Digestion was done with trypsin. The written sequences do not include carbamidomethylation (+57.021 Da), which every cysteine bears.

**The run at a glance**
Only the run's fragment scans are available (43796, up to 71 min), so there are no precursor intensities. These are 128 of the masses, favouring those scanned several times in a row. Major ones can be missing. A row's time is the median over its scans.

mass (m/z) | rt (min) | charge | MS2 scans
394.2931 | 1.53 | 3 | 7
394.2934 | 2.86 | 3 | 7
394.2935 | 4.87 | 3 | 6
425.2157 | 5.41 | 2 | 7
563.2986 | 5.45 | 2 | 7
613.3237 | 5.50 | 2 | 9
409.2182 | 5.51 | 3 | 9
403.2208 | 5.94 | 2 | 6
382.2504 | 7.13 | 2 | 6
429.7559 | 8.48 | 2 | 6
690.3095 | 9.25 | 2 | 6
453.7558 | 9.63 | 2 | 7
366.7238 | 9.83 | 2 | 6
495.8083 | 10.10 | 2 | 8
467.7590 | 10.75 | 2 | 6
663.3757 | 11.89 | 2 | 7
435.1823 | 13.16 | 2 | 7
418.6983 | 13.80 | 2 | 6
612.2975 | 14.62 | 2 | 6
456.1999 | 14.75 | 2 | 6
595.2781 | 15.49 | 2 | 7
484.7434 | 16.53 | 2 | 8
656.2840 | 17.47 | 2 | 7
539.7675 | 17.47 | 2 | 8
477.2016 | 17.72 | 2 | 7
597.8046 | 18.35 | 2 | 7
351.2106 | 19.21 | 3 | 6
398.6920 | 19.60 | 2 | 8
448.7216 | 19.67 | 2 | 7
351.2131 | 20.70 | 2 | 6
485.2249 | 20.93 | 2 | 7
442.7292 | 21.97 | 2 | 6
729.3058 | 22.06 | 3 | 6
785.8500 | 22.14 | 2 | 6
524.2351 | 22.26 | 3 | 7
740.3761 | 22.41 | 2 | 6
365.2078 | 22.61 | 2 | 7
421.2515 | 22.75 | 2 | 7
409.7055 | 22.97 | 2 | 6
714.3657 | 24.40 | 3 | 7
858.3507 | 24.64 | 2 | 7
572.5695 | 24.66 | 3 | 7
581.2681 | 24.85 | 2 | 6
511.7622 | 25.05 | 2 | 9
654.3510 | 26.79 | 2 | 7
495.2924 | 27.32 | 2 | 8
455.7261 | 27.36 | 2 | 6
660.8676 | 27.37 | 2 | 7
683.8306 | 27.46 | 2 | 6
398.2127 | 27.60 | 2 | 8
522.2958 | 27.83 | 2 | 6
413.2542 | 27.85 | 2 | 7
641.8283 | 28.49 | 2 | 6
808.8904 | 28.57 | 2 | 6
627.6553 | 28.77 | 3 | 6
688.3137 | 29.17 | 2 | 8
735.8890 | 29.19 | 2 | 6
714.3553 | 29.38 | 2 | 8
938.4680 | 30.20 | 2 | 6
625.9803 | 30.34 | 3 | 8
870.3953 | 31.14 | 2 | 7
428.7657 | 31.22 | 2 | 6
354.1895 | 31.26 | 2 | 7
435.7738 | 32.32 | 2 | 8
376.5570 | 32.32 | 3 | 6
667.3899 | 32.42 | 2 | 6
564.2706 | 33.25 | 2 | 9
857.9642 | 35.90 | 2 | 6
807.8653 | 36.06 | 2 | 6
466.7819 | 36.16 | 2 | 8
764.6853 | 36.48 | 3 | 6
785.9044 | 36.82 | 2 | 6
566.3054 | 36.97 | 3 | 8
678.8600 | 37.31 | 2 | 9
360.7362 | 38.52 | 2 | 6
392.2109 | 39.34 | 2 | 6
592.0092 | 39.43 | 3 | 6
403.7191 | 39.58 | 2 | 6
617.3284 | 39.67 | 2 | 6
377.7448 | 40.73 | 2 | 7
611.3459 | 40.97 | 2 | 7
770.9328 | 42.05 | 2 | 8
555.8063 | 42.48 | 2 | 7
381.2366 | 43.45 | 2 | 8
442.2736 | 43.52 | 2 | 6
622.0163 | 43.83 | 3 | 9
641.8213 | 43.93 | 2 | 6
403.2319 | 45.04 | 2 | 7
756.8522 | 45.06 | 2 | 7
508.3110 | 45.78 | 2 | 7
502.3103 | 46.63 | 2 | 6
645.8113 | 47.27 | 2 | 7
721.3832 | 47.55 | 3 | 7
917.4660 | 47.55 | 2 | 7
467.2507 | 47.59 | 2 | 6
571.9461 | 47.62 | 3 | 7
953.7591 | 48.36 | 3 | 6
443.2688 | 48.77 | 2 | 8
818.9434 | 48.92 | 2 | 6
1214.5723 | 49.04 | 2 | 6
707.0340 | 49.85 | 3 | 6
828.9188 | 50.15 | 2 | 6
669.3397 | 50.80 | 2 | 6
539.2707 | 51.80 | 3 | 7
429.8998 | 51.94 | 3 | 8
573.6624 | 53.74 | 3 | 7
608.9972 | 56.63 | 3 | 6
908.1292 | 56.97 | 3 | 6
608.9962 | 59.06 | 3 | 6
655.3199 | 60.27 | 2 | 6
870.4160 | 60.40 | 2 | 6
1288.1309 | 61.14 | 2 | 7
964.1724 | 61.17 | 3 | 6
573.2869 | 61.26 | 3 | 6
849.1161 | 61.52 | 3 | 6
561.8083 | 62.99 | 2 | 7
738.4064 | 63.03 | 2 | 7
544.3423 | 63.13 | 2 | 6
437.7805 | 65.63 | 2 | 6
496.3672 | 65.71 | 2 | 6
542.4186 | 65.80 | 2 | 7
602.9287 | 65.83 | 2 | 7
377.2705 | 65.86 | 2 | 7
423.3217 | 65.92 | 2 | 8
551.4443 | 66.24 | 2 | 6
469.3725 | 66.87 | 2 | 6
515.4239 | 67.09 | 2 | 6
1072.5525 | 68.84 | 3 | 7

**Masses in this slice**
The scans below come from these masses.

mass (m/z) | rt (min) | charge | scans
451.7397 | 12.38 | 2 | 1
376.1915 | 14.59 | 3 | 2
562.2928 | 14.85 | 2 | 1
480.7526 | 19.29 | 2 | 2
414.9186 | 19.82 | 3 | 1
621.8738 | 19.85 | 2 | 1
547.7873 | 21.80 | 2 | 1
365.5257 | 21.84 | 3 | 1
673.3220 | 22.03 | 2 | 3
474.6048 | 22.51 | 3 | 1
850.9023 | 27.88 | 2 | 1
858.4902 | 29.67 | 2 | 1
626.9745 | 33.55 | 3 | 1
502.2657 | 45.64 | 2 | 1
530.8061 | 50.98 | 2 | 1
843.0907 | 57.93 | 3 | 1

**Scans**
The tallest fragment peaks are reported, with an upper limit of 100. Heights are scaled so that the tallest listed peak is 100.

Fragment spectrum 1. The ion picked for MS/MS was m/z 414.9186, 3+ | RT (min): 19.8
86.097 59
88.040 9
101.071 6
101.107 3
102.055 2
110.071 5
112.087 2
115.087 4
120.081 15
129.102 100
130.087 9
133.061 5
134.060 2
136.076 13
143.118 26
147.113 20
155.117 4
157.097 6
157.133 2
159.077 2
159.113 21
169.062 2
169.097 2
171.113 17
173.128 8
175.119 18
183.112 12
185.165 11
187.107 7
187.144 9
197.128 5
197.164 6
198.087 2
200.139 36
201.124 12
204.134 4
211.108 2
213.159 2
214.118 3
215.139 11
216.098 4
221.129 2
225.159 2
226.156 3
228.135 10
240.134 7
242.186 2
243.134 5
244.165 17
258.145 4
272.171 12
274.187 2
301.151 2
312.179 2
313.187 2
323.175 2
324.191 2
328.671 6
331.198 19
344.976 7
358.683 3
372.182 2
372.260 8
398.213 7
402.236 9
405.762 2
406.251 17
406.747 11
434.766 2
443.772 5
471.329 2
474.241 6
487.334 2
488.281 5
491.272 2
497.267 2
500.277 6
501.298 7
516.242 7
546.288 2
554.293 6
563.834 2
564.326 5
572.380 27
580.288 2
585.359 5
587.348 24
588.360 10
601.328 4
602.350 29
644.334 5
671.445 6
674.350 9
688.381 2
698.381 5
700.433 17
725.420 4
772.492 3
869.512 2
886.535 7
Peptide: VASVNTVTVKPK
ID confidence: near certain
Ions assigned:
m/z 147.11: y1
m/z 244.17: y2
m/z 372.26: y3
m/z 471.33: y4
m/z 572.38: y5
m/z 671.45: y6
m/z 772.49: y7
m/z 886.54: y8
m/z 443.77: y8^2
m/z 171.11: b2
m/z 258.15: b3
m/z 129.10: y1-18
m/z 130.09: y1-17
m/z 226.16: y2-18
m/z 869.51: y8-17
m/z 434.77: y8-18^2
m/z 240.13: b3-18
m/z 554.29: b6-18
m/z 143.12: a2
m/z 101.11: immonium K

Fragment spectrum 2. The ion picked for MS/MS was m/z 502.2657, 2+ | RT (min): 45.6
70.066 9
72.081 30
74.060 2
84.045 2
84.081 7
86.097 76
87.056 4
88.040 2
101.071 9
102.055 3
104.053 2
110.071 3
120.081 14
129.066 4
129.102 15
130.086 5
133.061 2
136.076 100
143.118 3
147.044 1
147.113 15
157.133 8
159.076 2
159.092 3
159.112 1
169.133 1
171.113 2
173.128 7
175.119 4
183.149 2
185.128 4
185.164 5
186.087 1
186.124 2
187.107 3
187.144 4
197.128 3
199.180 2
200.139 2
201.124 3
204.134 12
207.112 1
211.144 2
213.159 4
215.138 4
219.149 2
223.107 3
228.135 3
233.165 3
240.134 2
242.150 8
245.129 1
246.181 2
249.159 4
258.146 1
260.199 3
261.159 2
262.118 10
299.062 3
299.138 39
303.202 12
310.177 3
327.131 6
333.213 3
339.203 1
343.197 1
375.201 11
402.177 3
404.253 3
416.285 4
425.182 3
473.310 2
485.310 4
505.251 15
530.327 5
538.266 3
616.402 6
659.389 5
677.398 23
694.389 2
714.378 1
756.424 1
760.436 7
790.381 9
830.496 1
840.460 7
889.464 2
Peptide: YYFNIVGK
ID confidence: near certain
Ions assigned:
m/z 147.11: y1
m/z 204.13: y2
m/z 303.20: y3
m/z 416.29: y4
m/z 530.33: y5
m/z 677.40: y6
m/z 339.20: y6^2
m/z 840.46: y7
m/z 327.13: b2
m/z 129.10: y1-18
m/z 130.09: y1-17
m/z 186.12: y2-18
m/z 187.11: y2-17
m/z 299.14: a2
m/z 185.16: internal-IV-28
m/z 200.14: internal-NI-28
m/z 213.16: internal-IV
m/z 228.14: internal-NI
m/z 262.12: internal-FN
m/z 375.20: internal-FNI
m/z 425.18: internal-YFN
m/z 538.27: internal-YFNI
m/z 72.08: immonium V
m/z 84.08: immonium K-17
m/z 86.10: immonium L/I
m/z 87.06: immonium N
m/z 120.08: immonium F
m/z 136.08: immonium Y

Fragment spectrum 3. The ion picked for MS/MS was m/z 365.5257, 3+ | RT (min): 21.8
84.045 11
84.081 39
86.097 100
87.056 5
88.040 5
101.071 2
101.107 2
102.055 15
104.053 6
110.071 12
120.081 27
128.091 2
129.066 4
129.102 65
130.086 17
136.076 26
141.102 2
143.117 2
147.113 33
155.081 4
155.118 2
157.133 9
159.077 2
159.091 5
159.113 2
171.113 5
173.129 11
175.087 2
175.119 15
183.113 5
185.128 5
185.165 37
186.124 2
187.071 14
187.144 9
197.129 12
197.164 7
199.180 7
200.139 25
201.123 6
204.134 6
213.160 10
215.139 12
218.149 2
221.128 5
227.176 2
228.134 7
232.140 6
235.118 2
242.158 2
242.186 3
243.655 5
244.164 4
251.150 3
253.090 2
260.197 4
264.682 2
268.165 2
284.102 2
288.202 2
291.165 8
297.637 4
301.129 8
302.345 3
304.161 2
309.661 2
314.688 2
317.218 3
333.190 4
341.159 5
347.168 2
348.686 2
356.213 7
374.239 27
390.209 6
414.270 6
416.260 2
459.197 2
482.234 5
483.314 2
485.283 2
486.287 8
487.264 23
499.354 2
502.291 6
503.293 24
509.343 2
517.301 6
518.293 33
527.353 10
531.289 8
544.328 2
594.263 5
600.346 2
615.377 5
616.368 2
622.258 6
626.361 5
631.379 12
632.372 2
Peptide: YHTGYVGGLK
ID confidence: near certain
Ions assigned:
m/z 147.11: y1
m/z 260.20: y2
m/z 317.22: y3
m/z 159.11: y3^2
m/z 374.24: y4
m/z 301.13: b2
m/z 459.20: b4
m/z 622.26: b5
m/z 129.10: y1-18
m/z 130.09: y1-17
m/z 242.19: y2-18
m/z 594.26: a5
m/z 228.13: internal-GGL
m/z 84.08: immonium K-17
m/z 86.10: immonium L/I
m/z 101.11: immonium K
m/z 110.07: immonium H
m/z 136.08: immonium Y

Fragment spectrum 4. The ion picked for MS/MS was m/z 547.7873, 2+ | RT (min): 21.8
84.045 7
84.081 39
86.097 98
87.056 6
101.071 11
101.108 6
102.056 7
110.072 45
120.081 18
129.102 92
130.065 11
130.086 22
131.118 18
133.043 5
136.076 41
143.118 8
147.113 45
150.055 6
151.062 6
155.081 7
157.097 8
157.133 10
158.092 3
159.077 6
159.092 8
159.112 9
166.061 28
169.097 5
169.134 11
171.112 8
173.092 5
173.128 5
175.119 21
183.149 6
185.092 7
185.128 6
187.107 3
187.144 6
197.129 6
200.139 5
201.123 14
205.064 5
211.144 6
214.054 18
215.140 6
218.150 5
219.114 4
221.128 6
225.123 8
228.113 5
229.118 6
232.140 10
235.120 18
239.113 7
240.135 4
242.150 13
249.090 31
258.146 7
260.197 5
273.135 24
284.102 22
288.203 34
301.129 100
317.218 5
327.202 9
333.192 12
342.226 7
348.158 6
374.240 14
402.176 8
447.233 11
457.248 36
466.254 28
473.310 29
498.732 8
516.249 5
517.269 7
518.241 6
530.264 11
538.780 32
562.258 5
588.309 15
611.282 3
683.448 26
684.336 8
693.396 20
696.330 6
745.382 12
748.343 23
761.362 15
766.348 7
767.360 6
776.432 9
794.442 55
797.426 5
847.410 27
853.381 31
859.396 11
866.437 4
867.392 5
The same neutral mass as scan 3, in a different charge state and at about the same time. Shared peaks include scan 3's b2, y1, y2, y3 and y4.
Peptide: YHTGYVGGLK
ID confidence: near certain
Ions assigned:
m/z 147.11: y1
m/z 260.20: y2
m/z 317.22: y3
m/z 374.24: y4
m/z 473.31: y5
m/z 693.40: y7
m/z 794.44: y8
m/z 466.25: y9^2
m/z 301.13: b2
m/z 402.18: b3
m/z 129.10: y1-18
m/z 130.09: y1-17
m/z 776.43: y8-18
m/z 457.25: y9-18^2
m/z 273.14: a2
m/z 538.78: prec-18^2
m/z 327.20: internal-VGGL
m/z 84.08: immonium K-17
m/z 86.10: immonium L/I
m/z 101.11: immonium K
m/z 110.07: immonium H
m/z 136.08: immonium Y

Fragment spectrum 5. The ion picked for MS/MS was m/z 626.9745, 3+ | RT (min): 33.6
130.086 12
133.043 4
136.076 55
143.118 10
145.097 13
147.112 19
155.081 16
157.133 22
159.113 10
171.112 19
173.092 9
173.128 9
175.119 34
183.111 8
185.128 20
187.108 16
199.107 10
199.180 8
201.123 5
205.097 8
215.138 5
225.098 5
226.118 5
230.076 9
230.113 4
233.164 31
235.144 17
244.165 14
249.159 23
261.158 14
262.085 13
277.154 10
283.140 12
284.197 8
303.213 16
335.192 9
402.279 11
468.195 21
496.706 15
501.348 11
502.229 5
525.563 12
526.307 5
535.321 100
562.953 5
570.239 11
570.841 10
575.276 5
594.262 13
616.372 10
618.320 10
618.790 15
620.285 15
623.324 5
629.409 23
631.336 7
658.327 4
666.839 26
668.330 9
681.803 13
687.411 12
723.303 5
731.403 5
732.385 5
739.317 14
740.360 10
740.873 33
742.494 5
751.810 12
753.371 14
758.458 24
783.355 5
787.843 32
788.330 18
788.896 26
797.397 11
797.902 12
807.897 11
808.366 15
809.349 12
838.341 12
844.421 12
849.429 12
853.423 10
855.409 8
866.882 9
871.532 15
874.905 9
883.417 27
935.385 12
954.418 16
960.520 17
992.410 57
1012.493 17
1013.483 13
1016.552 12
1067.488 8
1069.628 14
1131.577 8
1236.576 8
Peptide: IGDNFSNDCNIQVVKR
ID confidence: near certain
Ions assigned:
m/z 175.12: y1
m/z 303.21: y2
m/z 402.28: y3
m/z 501.35: y4
m/z 629.41: y5
m/z 742.49: y6
m/z 1016.55: y8
m/z 1131.58: y9
m/z 623.32: y10^2
m/z 666.84: y11^2
m/z 740.36: y12^2
m/z 797.40: y13^2
m/z 883.42: y15^2
m/z 171.11: b2
m/z 658.33: y11-17^2
m/z 788.90: y13-17^2
m/z 874.91: y15-17^2
m/z 143.12: a2
m/z 133.04: immonium C(cam)
m/z 797.90: y13^2 13C
Probable second peptide in the scan: IFGPDESMSNR, 2+, precursor 626.79. Ions: b2 261.16, y5 594.26, y6 723.30, y8 935.39, y9 992.41

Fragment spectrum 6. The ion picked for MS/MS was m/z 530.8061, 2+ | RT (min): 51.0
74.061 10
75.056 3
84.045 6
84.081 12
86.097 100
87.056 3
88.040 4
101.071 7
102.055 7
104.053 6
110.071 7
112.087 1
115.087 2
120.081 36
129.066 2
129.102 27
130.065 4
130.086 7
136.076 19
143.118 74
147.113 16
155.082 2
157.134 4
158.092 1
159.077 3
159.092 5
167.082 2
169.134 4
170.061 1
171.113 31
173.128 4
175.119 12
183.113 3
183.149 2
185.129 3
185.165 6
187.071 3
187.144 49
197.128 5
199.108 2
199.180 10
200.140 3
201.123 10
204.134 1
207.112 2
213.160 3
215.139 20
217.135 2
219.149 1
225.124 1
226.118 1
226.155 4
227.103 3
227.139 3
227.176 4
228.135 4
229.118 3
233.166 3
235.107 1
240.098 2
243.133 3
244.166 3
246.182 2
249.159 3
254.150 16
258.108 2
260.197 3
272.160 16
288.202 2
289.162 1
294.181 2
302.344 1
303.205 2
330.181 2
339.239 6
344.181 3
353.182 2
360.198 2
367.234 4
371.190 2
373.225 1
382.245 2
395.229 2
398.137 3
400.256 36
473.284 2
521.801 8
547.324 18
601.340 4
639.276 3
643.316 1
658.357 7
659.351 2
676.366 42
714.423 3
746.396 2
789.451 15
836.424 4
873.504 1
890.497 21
Peptide: GITIEFPGVK
ID confidence: near certain
Ions assigned:
m/z 147.11: y1
m/z 246.18: y2
m/z 303.21: y3
m/z 400.26: y4
m/z 547.32: y5
m/z 676.37: y6
m/z 789.45: y7
m/z 395.23: y7^2
m/z 890.50: y8
m/z 171.11: b2
m/z 272.16: b3
m/z 129.10: y1-18
m/z 130.09: y1-17
m/z 382.25: y4-18
m/z 658.36: y6-18
m/z 254.15: b3-18
m/z 367.23: b4-18
m/z 143.12: a2
m/z 244.17: a3
m/z 521.80: prec-18^2
m/z 155.08: internal-PG
m/z 187.14: internal-IT-28
m/z 197.13: internal-IT-18
m/z 215.14: internal-IT
m/z 225.12: internal-IE-18
m/z 243.13: internal-IE
m/z 344.18: internal-TIE
m/z 74.06: immonium T
m/z 84.05: immonium E-18
m/z 84.08: immonium K-17
m/z 86.10: immonium L/I
m/z 102.06: immonium E
m/z 120.08: immonium F

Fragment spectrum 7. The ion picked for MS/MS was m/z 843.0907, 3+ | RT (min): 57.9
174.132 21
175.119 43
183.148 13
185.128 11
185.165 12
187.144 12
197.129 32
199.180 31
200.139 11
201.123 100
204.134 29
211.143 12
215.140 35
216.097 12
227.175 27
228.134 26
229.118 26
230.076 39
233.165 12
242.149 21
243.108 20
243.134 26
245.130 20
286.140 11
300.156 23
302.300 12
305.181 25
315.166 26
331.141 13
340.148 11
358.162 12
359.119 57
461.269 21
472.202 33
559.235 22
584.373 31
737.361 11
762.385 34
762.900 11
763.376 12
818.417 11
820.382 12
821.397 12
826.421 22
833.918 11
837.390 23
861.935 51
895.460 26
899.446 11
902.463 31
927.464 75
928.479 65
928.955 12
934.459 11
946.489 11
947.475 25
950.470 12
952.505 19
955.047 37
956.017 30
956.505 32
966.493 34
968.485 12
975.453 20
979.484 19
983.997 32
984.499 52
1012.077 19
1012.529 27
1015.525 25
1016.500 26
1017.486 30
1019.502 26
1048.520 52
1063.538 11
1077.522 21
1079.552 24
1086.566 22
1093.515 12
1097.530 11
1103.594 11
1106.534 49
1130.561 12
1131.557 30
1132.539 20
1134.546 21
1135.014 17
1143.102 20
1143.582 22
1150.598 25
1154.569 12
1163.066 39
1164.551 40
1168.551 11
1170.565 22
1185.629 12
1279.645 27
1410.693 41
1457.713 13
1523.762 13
Peptide: SINDEIMAQIMEAITKM[+15.9949]EGVTGK via the M+2 peak
ID confidence: very likely
Ions assigned:
m/z 204.13: y2
m/z 305.18: y3
m/z 461.27: y5
m/z 737.36: y7
m/z 966.49: y9
m/z 1150.60: y11
m/z 1279.65: y12
m/z 1410.69: y13
m/z 1523.76: y14
m/z 762.39: y14^2
m/z 826.42: y15^2
m/z 861.94: y16^2
m/z 927.46: y17^2
m/z 984.00: y18^2
m/z 1048.52: y19^2
m/z 1163.07: y21^2
m/z 201.12: b2
m/z 315.17: b3
m/z 559.24: b5
m/z 895.46: y17-64^2
m/z 1097.53: b10-18
m/z 286.14: internal-EGV
m/z 331.14: internal-MAQ
m/z 340.15: internal-DEI-18
m/z 358.16: internal-DEI
m/z 359.12: internal-NDE
m/z 472.20: internal-INDE
m/z 984.50: y18^2 13C

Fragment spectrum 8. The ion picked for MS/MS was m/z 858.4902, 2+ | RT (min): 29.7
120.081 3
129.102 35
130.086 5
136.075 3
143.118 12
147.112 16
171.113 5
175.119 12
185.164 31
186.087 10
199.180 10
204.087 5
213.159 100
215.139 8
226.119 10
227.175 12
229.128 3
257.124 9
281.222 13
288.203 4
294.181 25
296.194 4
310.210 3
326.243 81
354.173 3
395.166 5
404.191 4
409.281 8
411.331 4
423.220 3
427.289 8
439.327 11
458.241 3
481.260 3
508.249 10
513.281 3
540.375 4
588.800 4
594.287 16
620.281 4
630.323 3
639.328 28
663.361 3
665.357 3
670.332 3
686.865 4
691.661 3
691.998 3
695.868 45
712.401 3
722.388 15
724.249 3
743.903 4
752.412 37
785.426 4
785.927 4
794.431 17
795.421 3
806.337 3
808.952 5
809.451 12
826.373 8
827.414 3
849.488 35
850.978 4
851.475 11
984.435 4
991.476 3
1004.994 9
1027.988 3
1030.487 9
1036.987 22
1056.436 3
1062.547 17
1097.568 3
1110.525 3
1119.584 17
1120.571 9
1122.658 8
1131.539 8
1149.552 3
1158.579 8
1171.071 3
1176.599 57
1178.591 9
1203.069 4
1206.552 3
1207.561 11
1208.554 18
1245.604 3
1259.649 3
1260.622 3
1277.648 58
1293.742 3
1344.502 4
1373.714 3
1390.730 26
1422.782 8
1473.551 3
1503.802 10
Peptide: VLILTGGPDKKGNEFK
ID confidence: near certain
Ions assigned:
m/z 147.11: y1
m/z 294.18: y2
m/z 423.22: y3
m/z 594.29: y5
m/z 722.39: y6
m/z 1062.55: y9
m/z 1119.58: y10
m/z 1176.60: y11
m/z 588.80: y11^2
m/z 1277.65: y12
m/z 639.33: y12^2
m/z 1390.73: y13
m/z 695.87: y13^2
m/z 1503.80: y14
m/z 752.41: y14^2
m/z 808.95: y15^2
m/z 213.16: b2
m/z 326.24: b3
m/z 439.33: b4
m/z 540.38: b5
m/z 1293.74: b13
m/z 1422.78: b14
m/z 785.43: b15^2
m/z 129.10: y1-18
m/z 130.09: y1-17
m/z 1158.58: y11-18
m/z 1259.65: y12-18
m/z 1260.62: y12-17
m/z 630.32: y12-18^2
m/z 1373.71: y13-17
m/z 686.87: y13-18^2
m/z 743.90: y14-17^2
m/z 185.16: a2
m/z 411.33: a4
m/z 849.49: prec-18^2
m/z 199.18: internal-LI-28
m/z 215.14: internal-LT
m/z 227.18: internal-LI
m/z 120.08: immonium F
m/z 785.93: b15^2 13C

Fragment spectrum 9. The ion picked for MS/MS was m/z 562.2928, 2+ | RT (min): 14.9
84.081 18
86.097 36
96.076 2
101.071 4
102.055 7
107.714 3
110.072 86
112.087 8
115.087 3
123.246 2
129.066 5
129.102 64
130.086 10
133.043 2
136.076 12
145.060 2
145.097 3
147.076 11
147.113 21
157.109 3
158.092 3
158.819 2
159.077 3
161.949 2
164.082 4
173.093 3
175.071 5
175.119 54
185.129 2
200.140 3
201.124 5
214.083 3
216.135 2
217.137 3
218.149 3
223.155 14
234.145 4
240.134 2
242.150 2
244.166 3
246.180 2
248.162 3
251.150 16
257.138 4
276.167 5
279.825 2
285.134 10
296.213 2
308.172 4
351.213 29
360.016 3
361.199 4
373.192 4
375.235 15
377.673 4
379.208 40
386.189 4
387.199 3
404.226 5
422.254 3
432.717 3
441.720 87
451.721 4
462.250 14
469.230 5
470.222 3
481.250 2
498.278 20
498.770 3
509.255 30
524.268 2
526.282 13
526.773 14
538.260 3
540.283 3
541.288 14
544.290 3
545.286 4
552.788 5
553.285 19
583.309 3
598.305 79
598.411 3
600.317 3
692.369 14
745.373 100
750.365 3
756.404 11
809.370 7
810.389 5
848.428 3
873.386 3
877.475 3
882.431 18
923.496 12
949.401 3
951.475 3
Peptide: AGLHFGHQTR
ID confidence: near certain
Ions assigned:
m/z 175.12: y1
m/z 276.17: y2
m/z 404.23: y3
m/z 541.29: y4
m/z 598.31: y5
m/z 745.37: y6
m/z 373.19: y6^2
m/z 882.43: y7
m/z 441.72: y7^2
m/z 526.77: y9^2
m/z 129.07: b2
m/z 242.15: b3
m/z 379.21: b4
m/z 526.28: b5
m/z 848.43: b8
m/z 157.11: y1-18
m/z 158.09: y1-17
m/z 387.20: y3-17
m/z 432.72: y7-18^2
m/z 361.20: b4-18
m/z 101.07: a2
m/z 351.21: a4
m/z 553.29: prec-18^2
m/z 223.16: internal-LH-28
m/z 251.15: internal-LH
m/z 257.14: internal-HF-28
m/z 285.13: internal-HF
m/z 308.17: internal-GLH
m/z 86.10: immonium L/I
m/z 110.07: immonium H
m/z 112.09: immonium R-17

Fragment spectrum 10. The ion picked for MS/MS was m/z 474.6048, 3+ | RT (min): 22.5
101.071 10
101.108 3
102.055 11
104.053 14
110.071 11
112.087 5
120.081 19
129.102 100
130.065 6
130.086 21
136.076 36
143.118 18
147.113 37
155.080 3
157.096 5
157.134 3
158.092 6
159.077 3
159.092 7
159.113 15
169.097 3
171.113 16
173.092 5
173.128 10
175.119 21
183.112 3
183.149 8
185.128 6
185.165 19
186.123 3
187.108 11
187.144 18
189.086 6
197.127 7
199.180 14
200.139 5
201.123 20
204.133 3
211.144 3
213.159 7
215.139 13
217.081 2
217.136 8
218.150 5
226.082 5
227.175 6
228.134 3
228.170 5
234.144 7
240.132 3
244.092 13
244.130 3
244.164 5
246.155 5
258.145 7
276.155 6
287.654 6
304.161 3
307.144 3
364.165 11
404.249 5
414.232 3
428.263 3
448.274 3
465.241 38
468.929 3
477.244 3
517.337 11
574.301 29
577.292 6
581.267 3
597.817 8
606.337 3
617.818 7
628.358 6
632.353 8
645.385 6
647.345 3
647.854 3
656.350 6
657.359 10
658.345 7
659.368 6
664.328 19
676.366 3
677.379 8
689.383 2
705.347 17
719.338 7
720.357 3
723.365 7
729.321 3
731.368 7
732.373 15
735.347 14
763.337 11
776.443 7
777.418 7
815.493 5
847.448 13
Peptide: KVSEYGLQLKEK
ID confidence: near certain
Ions assigned:
m/z 147.11: y1
m/z 276.16: y2
m/z 404.25: y3
m/z 517.34: y4
m/z 645.39: y5
m/z 815.49: y7
m/z 597.82: y10^2
m/z 647.35: y11^2
m/z 228.17: b2
m/z 304.16: b5^2
m/z 664.33: b6
m/z 777.42: b7
m/z 129.10: y1-18
m/z 130.09: y1-17
m/z 258.15: y2-18
m/z 628.36: y5-17
m/z 211.14: b2-17
m/z 101.11: a1
m/z 468.93: prec-17^3
m/z 101.07: immonium Q
m/z 102.06: immonium E
m/z 136.08: immonium Y

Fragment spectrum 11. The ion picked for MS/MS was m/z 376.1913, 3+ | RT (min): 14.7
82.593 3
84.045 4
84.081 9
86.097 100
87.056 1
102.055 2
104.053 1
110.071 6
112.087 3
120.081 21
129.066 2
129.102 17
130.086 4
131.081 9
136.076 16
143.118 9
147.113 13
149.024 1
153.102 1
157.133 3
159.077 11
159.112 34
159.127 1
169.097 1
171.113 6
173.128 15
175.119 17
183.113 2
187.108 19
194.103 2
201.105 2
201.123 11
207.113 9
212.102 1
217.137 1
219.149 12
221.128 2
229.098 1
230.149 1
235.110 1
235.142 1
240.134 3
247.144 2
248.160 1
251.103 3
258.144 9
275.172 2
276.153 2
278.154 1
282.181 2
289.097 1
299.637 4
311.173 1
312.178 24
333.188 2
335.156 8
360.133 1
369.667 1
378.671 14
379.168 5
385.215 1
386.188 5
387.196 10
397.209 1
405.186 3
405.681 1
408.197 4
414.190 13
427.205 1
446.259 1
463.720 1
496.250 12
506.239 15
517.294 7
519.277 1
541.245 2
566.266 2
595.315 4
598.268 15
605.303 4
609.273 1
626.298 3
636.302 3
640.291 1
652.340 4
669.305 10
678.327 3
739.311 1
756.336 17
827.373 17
Peptide: ISVASAGNDHR
ID confidence: near certain
Ions assigned:
m/z 175.12: y1
m/z 312.18: y2
m/z 427.21: y3
m/z 541.25: y4
m/z 598.27: y5
m/z 299.64: y5^2
m/z 669.31: y6
m/z 335.16: y6^2
m/z 756.34: y7
m/z 378.67: y7^2
m/z 827.37: y8
m/z 414.19: y8^2
m/z 463.72: y9^2
m/z 201.12: b2
m/z 739.31: y7-17
m/z 369.67: y7-18^2
m/z 405.19: y8-18^2
m/z 405.68: y8-17^2
m/z 183.11: b2-18
m/z 282.18: b3-18
m/z 173.13: a2
m/z 129.07: internal-AG
m/z 131.08: internal-AS-28
m/z 143.12: internal-VA-28
m/z 159.08: internal-AS
m/z 159.11: internal-SV-28
m/z 169.10: internal-SV-18
m/z 171.11: internal-VA
m/z 187.11: internal-SV
m/z 240.13: internal-SVA-18
m/z 258.14: internal-SVA
m/z 86.10: immonium L/I
m/z 87.06: immonium N
m/z 110.07: immonium H
m/z 112.09: immonium R-17

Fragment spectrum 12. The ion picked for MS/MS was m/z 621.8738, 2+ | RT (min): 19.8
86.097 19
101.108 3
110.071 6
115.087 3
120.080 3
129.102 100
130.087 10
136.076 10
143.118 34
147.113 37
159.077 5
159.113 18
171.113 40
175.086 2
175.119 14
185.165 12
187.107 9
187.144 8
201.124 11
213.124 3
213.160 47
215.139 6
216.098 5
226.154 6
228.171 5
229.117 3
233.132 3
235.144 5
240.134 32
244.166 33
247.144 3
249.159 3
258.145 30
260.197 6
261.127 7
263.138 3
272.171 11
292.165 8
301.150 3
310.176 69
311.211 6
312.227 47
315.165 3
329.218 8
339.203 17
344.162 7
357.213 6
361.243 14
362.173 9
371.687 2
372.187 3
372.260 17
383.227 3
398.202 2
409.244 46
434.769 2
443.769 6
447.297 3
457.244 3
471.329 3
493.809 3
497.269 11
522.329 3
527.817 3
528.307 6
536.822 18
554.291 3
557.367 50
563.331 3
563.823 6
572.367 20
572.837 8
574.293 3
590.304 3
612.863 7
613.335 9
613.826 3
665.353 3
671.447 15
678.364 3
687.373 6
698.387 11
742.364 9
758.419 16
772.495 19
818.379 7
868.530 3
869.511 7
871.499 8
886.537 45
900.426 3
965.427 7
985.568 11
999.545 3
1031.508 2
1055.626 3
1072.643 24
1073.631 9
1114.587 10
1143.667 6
Same neutral mass as scan 1, in a different charge state and at about the same time. Shared peaks include scan 1's y1, y2, y3, y4, y6, y7, y8 and y8^2.
Peptide: VASVNTVTVKPK
ID confidence: near certain
Ions assigned:
m/z 147.11: y1
m/z 244.17: y2
m/z 372.26: y3
m/z 471.33: y4
m/z 671.45: y6
m/z 772.50: y7
m/z 886.54: y8
m/z 443.77: y8^2
m/z 1072.64: y10
m/z 536.82: y10^2
m/z 1143.67: y11
m/z 171.11: b2
m/z 258.15: b3
m/z 357.21: b4
m/z 129.10: y1-18
m/z 130.09: y1-17
m/z 226.15: y2-18
m/z 868.53: y8-18
m/z 869.51: y8-17
m/z 434.77: y8-18^2
m/z 527.82: y10-18^2
m/z 528.31: y10-17^2
m/z 563.33: y11-18^2
m/z 563.82: y11-17^2
m/z 240.13: b3-18
m/z 339.20: b4-18
m/z 554.29: b6-18
m/z 143.12: a2
m/z 329.22: a4
m/z 612.86: prec-18^2
m/z 301.15: internal-SVN
m/z 315.17: internal-VNT
m/z 372.19: internal-ASVN
m/z 101.11: immonium K

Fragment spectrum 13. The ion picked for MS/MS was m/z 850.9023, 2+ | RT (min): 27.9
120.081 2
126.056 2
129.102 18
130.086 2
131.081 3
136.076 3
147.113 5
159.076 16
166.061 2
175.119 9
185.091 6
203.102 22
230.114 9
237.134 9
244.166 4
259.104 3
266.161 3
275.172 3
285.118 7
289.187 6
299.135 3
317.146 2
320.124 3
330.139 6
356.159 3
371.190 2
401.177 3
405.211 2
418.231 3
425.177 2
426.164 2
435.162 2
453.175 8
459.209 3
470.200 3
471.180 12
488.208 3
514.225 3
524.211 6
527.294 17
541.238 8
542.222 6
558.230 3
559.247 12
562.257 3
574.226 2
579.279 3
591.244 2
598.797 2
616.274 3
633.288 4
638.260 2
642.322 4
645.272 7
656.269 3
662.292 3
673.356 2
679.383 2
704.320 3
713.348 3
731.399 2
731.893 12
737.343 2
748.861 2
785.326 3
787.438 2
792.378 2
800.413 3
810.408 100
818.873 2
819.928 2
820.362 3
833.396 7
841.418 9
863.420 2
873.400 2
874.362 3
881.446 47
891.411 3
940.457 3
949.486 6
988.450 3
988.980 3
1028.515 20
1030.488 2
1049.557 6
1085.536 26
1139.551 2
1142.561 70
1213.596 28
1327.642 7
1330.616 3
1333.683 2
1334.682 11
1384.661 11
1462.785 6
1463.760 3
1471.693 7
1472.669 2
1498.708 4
Peptide: SAASGNAGGFAPADRPAPS
ID confidence: near certain
Ions assigned:
m/z 203.10: y2
m/z 371.19: y4
m/z 527.29: y5
m/z 642.32: y6
m/z 810.41: y8
m/z 881.45: y9
m/z 1028.52: y10
m/z 1085.54: y11
m/z 1142.56: y12
m/z 1213.60: y13
m/z 1327.64: y14
m/z 1384.66: y15
m/z 1471.69: y16
m/z 159.08: b2
m/z 230.11: b3
m/z 317.15: b4
m/z 488.21: b6
m/z 559.25: b7
m/z 616.27: b8
m/z 820.36: b10
m/z 988.45: b12
m/z 1330.62: b15
m/z 1498.71: b17
m/z 185.09: y2-18
m/z 299.14: b4-18
m/z 356.16: b5-18
m/z 470.20: b6-18
m/z 471.18: b6-17
m/z 541.24: b7-18
m/z 542.22: b7-17
m/z 656.27: b9-17
m/z 874.36: b11-17
m/z 131.08: a2
m/z 259.10: internal-SGN
m/z 330.14: internal-ASGN
m/z 120.08: immonium F

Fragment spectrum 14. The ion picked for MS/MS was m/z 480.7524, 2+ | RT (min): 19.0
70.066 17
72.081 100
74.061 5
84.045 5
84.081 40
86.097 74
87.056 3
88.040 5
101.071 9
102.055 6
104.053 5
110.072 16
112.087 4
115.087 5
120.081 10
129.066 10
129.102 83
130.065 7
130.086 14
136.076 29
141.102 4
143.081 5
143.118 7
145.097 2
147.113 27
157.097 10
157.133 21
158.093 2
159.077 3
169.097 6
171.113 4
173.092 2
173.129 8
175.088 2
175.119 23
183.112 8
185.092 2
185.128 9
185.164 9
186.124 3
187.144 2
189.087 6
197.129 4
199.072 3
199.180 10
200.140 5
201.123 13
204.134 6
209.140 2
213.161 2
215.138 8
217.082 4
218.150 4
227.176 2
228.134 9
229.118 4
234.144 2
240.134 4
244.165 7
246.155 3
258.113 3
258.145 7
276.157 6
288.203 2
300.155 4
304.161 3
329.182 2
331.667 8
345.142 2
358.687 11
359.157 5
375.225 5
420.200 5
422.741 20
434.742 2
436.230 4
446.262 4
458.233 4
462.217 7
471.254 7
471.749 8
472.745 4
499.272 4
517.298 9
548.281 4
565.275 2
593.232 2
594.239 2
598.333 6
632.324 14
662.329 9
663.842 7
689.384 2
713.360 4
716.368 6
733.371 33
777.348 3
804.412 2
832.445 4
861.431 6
Peptide: AGVTDAAVEK
ID confidence: near certain
Ions assigned:
m/z 147.11: y1
m/z 276.16: y2
m/z 375.23: y3
m/z 446.26: y4
m/z 517.30: y5
m/z 632.32: y6
m/z 733.37: y7
m/z 832.45: y8
m/z 129.07: b2
m/z 228.13: b3
m/z 329.18: b4
m/z 129.10: y1-18
m/z 130.09: y1-17
m/z 258.15: y2-18
m/z 436.23: y9-18^2
m/z 101.07: a2
m/z 200.14: a3
m/z 471.75: prec-18^2
m/z 300.16: internal-AVE
m/z 359.16: internal-TDAA
m/z 72.08: immonium V
m/z 74.06: immonium T
m/z 84.05: immonium E-18
m/z 84.08: immonium K-17
m/z 88.04: immonium D
m/z 102.06: immonium E

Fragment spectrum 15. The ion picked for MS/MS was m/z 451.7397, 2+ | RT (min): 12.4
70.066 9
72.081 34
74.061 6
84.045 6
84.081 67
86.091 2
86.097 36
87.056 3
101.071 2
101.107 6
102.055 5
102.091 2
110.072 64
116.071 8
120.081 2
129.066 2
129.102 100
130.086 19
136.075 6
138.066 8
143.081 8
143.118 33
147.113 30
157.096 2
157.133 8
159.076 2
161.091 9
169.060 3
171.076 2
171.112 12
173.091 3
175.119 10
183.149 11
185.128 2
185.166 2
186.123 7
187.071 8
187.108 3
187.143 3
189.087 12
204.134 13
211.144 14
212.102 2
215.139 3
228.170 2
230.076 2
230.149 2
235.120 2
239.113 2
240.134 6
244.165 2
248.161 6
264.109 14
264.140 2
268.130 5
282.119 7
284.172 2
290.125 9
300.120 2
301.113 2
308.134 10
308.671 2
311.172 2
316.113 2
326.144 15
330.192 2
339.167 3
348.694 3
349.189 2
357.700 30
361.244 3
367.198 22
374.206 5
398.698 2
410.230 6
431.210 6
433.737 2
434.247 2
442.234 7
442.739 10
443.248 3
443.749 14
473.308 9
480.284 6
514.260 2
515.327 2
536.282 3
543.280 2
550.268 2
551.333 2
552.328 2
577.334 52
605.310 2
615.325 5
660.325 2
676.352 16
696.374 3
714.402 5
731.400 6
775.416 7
Peptide: STHPLYGK
ID confidence: near certain
Ions assigned:
m/z 147.11: y1
m/z 204.13: y2
m/z 367.20: y3
m/z 480.28: y4
m/z 577.33: y5
m/z 357.70: y6^2
m/z 189.09: b2
m/z 326.14: b3
m/z 212.10: b4^2
m/z 536.28: b5
m/z 129.10: y1-18
m/z 130.09: y1-17
m/z 186.12: y2-18
m/z 187.11: y2-17
m/z 349.19: y6-17^2
m/z 171.08: b2-18
m/z 308.13: b3-18
m/z 161.09: a2
m/z 442.74: prec-18^2
m/z 374.21: internal-PLY
m/z 70.07: immonium P
m/z 74.06: immonium T
m/z 84.08: immonium K-17
m/z 86.10: immonium L/I
m/z 101.11: immonium K
m/z 110.07: immonium H
m/z 136.08: immonium Y

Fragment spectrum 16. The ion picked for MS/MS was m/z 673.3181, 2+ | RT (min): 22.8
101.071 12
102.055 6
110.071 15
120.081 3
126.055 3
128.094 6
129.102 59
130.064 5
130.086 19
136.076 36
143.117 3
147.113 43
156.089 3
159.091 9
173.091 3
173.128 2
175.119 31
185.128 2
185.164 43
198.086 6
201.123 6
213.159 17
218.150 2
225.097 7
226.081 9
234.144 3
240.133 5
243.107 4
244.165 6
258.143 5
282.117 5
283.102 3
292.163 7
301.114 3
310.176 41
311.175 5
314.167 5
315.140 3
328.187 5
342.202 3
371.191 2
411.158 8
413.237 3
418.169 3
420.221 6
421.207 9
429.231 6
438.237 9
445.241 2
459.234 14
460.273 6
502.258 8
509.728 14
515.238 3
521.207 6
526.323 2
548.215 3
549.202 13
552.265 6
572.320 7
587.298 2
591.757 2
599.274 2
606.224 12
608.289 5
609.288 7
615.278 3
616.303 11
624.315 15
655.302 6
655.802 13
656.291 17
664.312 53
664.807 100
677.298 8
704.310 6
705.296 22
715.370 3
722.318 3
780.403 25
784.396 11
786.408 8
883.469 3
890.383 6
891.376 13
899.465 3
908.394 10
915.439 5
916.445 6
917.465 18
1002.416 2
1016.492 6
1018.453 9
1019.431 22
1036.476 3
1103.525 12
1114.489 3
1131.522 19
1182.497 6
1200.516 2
Peptide: QNGEHGVWQYK
ID confidence: near certain
Ions assigned:
m/z 147.11: y1
m/z 310.18: y2
m/z 438.24: y3
m/z 624.32: y4
m/z 780.40: y6
m/z 917.47: y7
m/z 459.23: y7^2
m/z 1103.53: y9
m/z 552.27: y9^2
m/z 609.29: y10^2
m/z 243.11: b2
m/z 722.32: b7
m/z 908.39: b8
m/z 129.10: y1-18
m/z 130.09: y1-17
m/z 292.16: y2-18
m/z 420.22: y3-18
m/z 421.21: y3-17
m/z 515.24: y8-17^2
m/z 225.10: b2-18
m/z 226.08: b2-17
m/z 282.12: b3-18
m/z 283.10: b3-17
m/z 411.16: b4-18
m/z 548.22: b5-18
m/z 549.20: b5-17
m/z 606.22: b6-17
m/z 704.31: b7-18
m/z 705.30: b7-17
m/z 890.38: b8-18
m/z 891.38: b8-17
m/z 1018.45: b9-18
m/z 1019.43: b9-17
m/z 509.73: b9-18^2
m/z 1182.50: b10-17
m/z 591.76: b10-17^2
m/z 101.07: a1
m/z 664.31: prec-18^2
m/z 664.81: prec-17^2
m/z 301.11: internal-NGE
m/z 102.06: immonium E
m/z 110.07: immonium H
m/z 136.08: immonium Y
m/z 159.09: immonium W

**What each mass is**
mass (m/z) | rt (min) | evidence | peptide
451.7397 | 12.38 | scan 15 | STHPLYGK
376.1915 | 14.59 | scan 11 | ISVASAGNDHR
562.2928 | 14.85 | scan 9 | AGLHFGHQTR
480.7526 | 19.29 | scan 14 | AGVTDAAVEK
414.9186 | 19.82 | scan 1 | VASVNTVTVKPK
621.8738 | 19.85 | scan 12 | VASVNTVTVKPK
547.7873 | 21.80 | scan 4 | YHTGYVGGLK
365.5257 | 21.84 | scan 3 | YHTGYVGGLK
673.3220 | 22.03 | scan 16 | QNGEHGVWQYK
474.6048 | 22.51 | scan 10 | KVSEYGLQLKEK
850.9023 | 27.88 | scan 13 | SAASGNAGGFAPADRPAPS
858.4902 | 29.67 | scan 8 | VLILTGGPDKKGNEFK
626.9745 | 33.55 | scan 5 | IGDNFSNDCNIQVVKR
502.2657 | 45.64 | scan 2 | YYFNIVGK
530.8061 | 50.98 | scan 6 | GITIEFPGVK
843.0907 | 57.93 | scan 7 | SINDEIMAQIMEAITKM[+15.9949]EGVTGK via the M+2 peak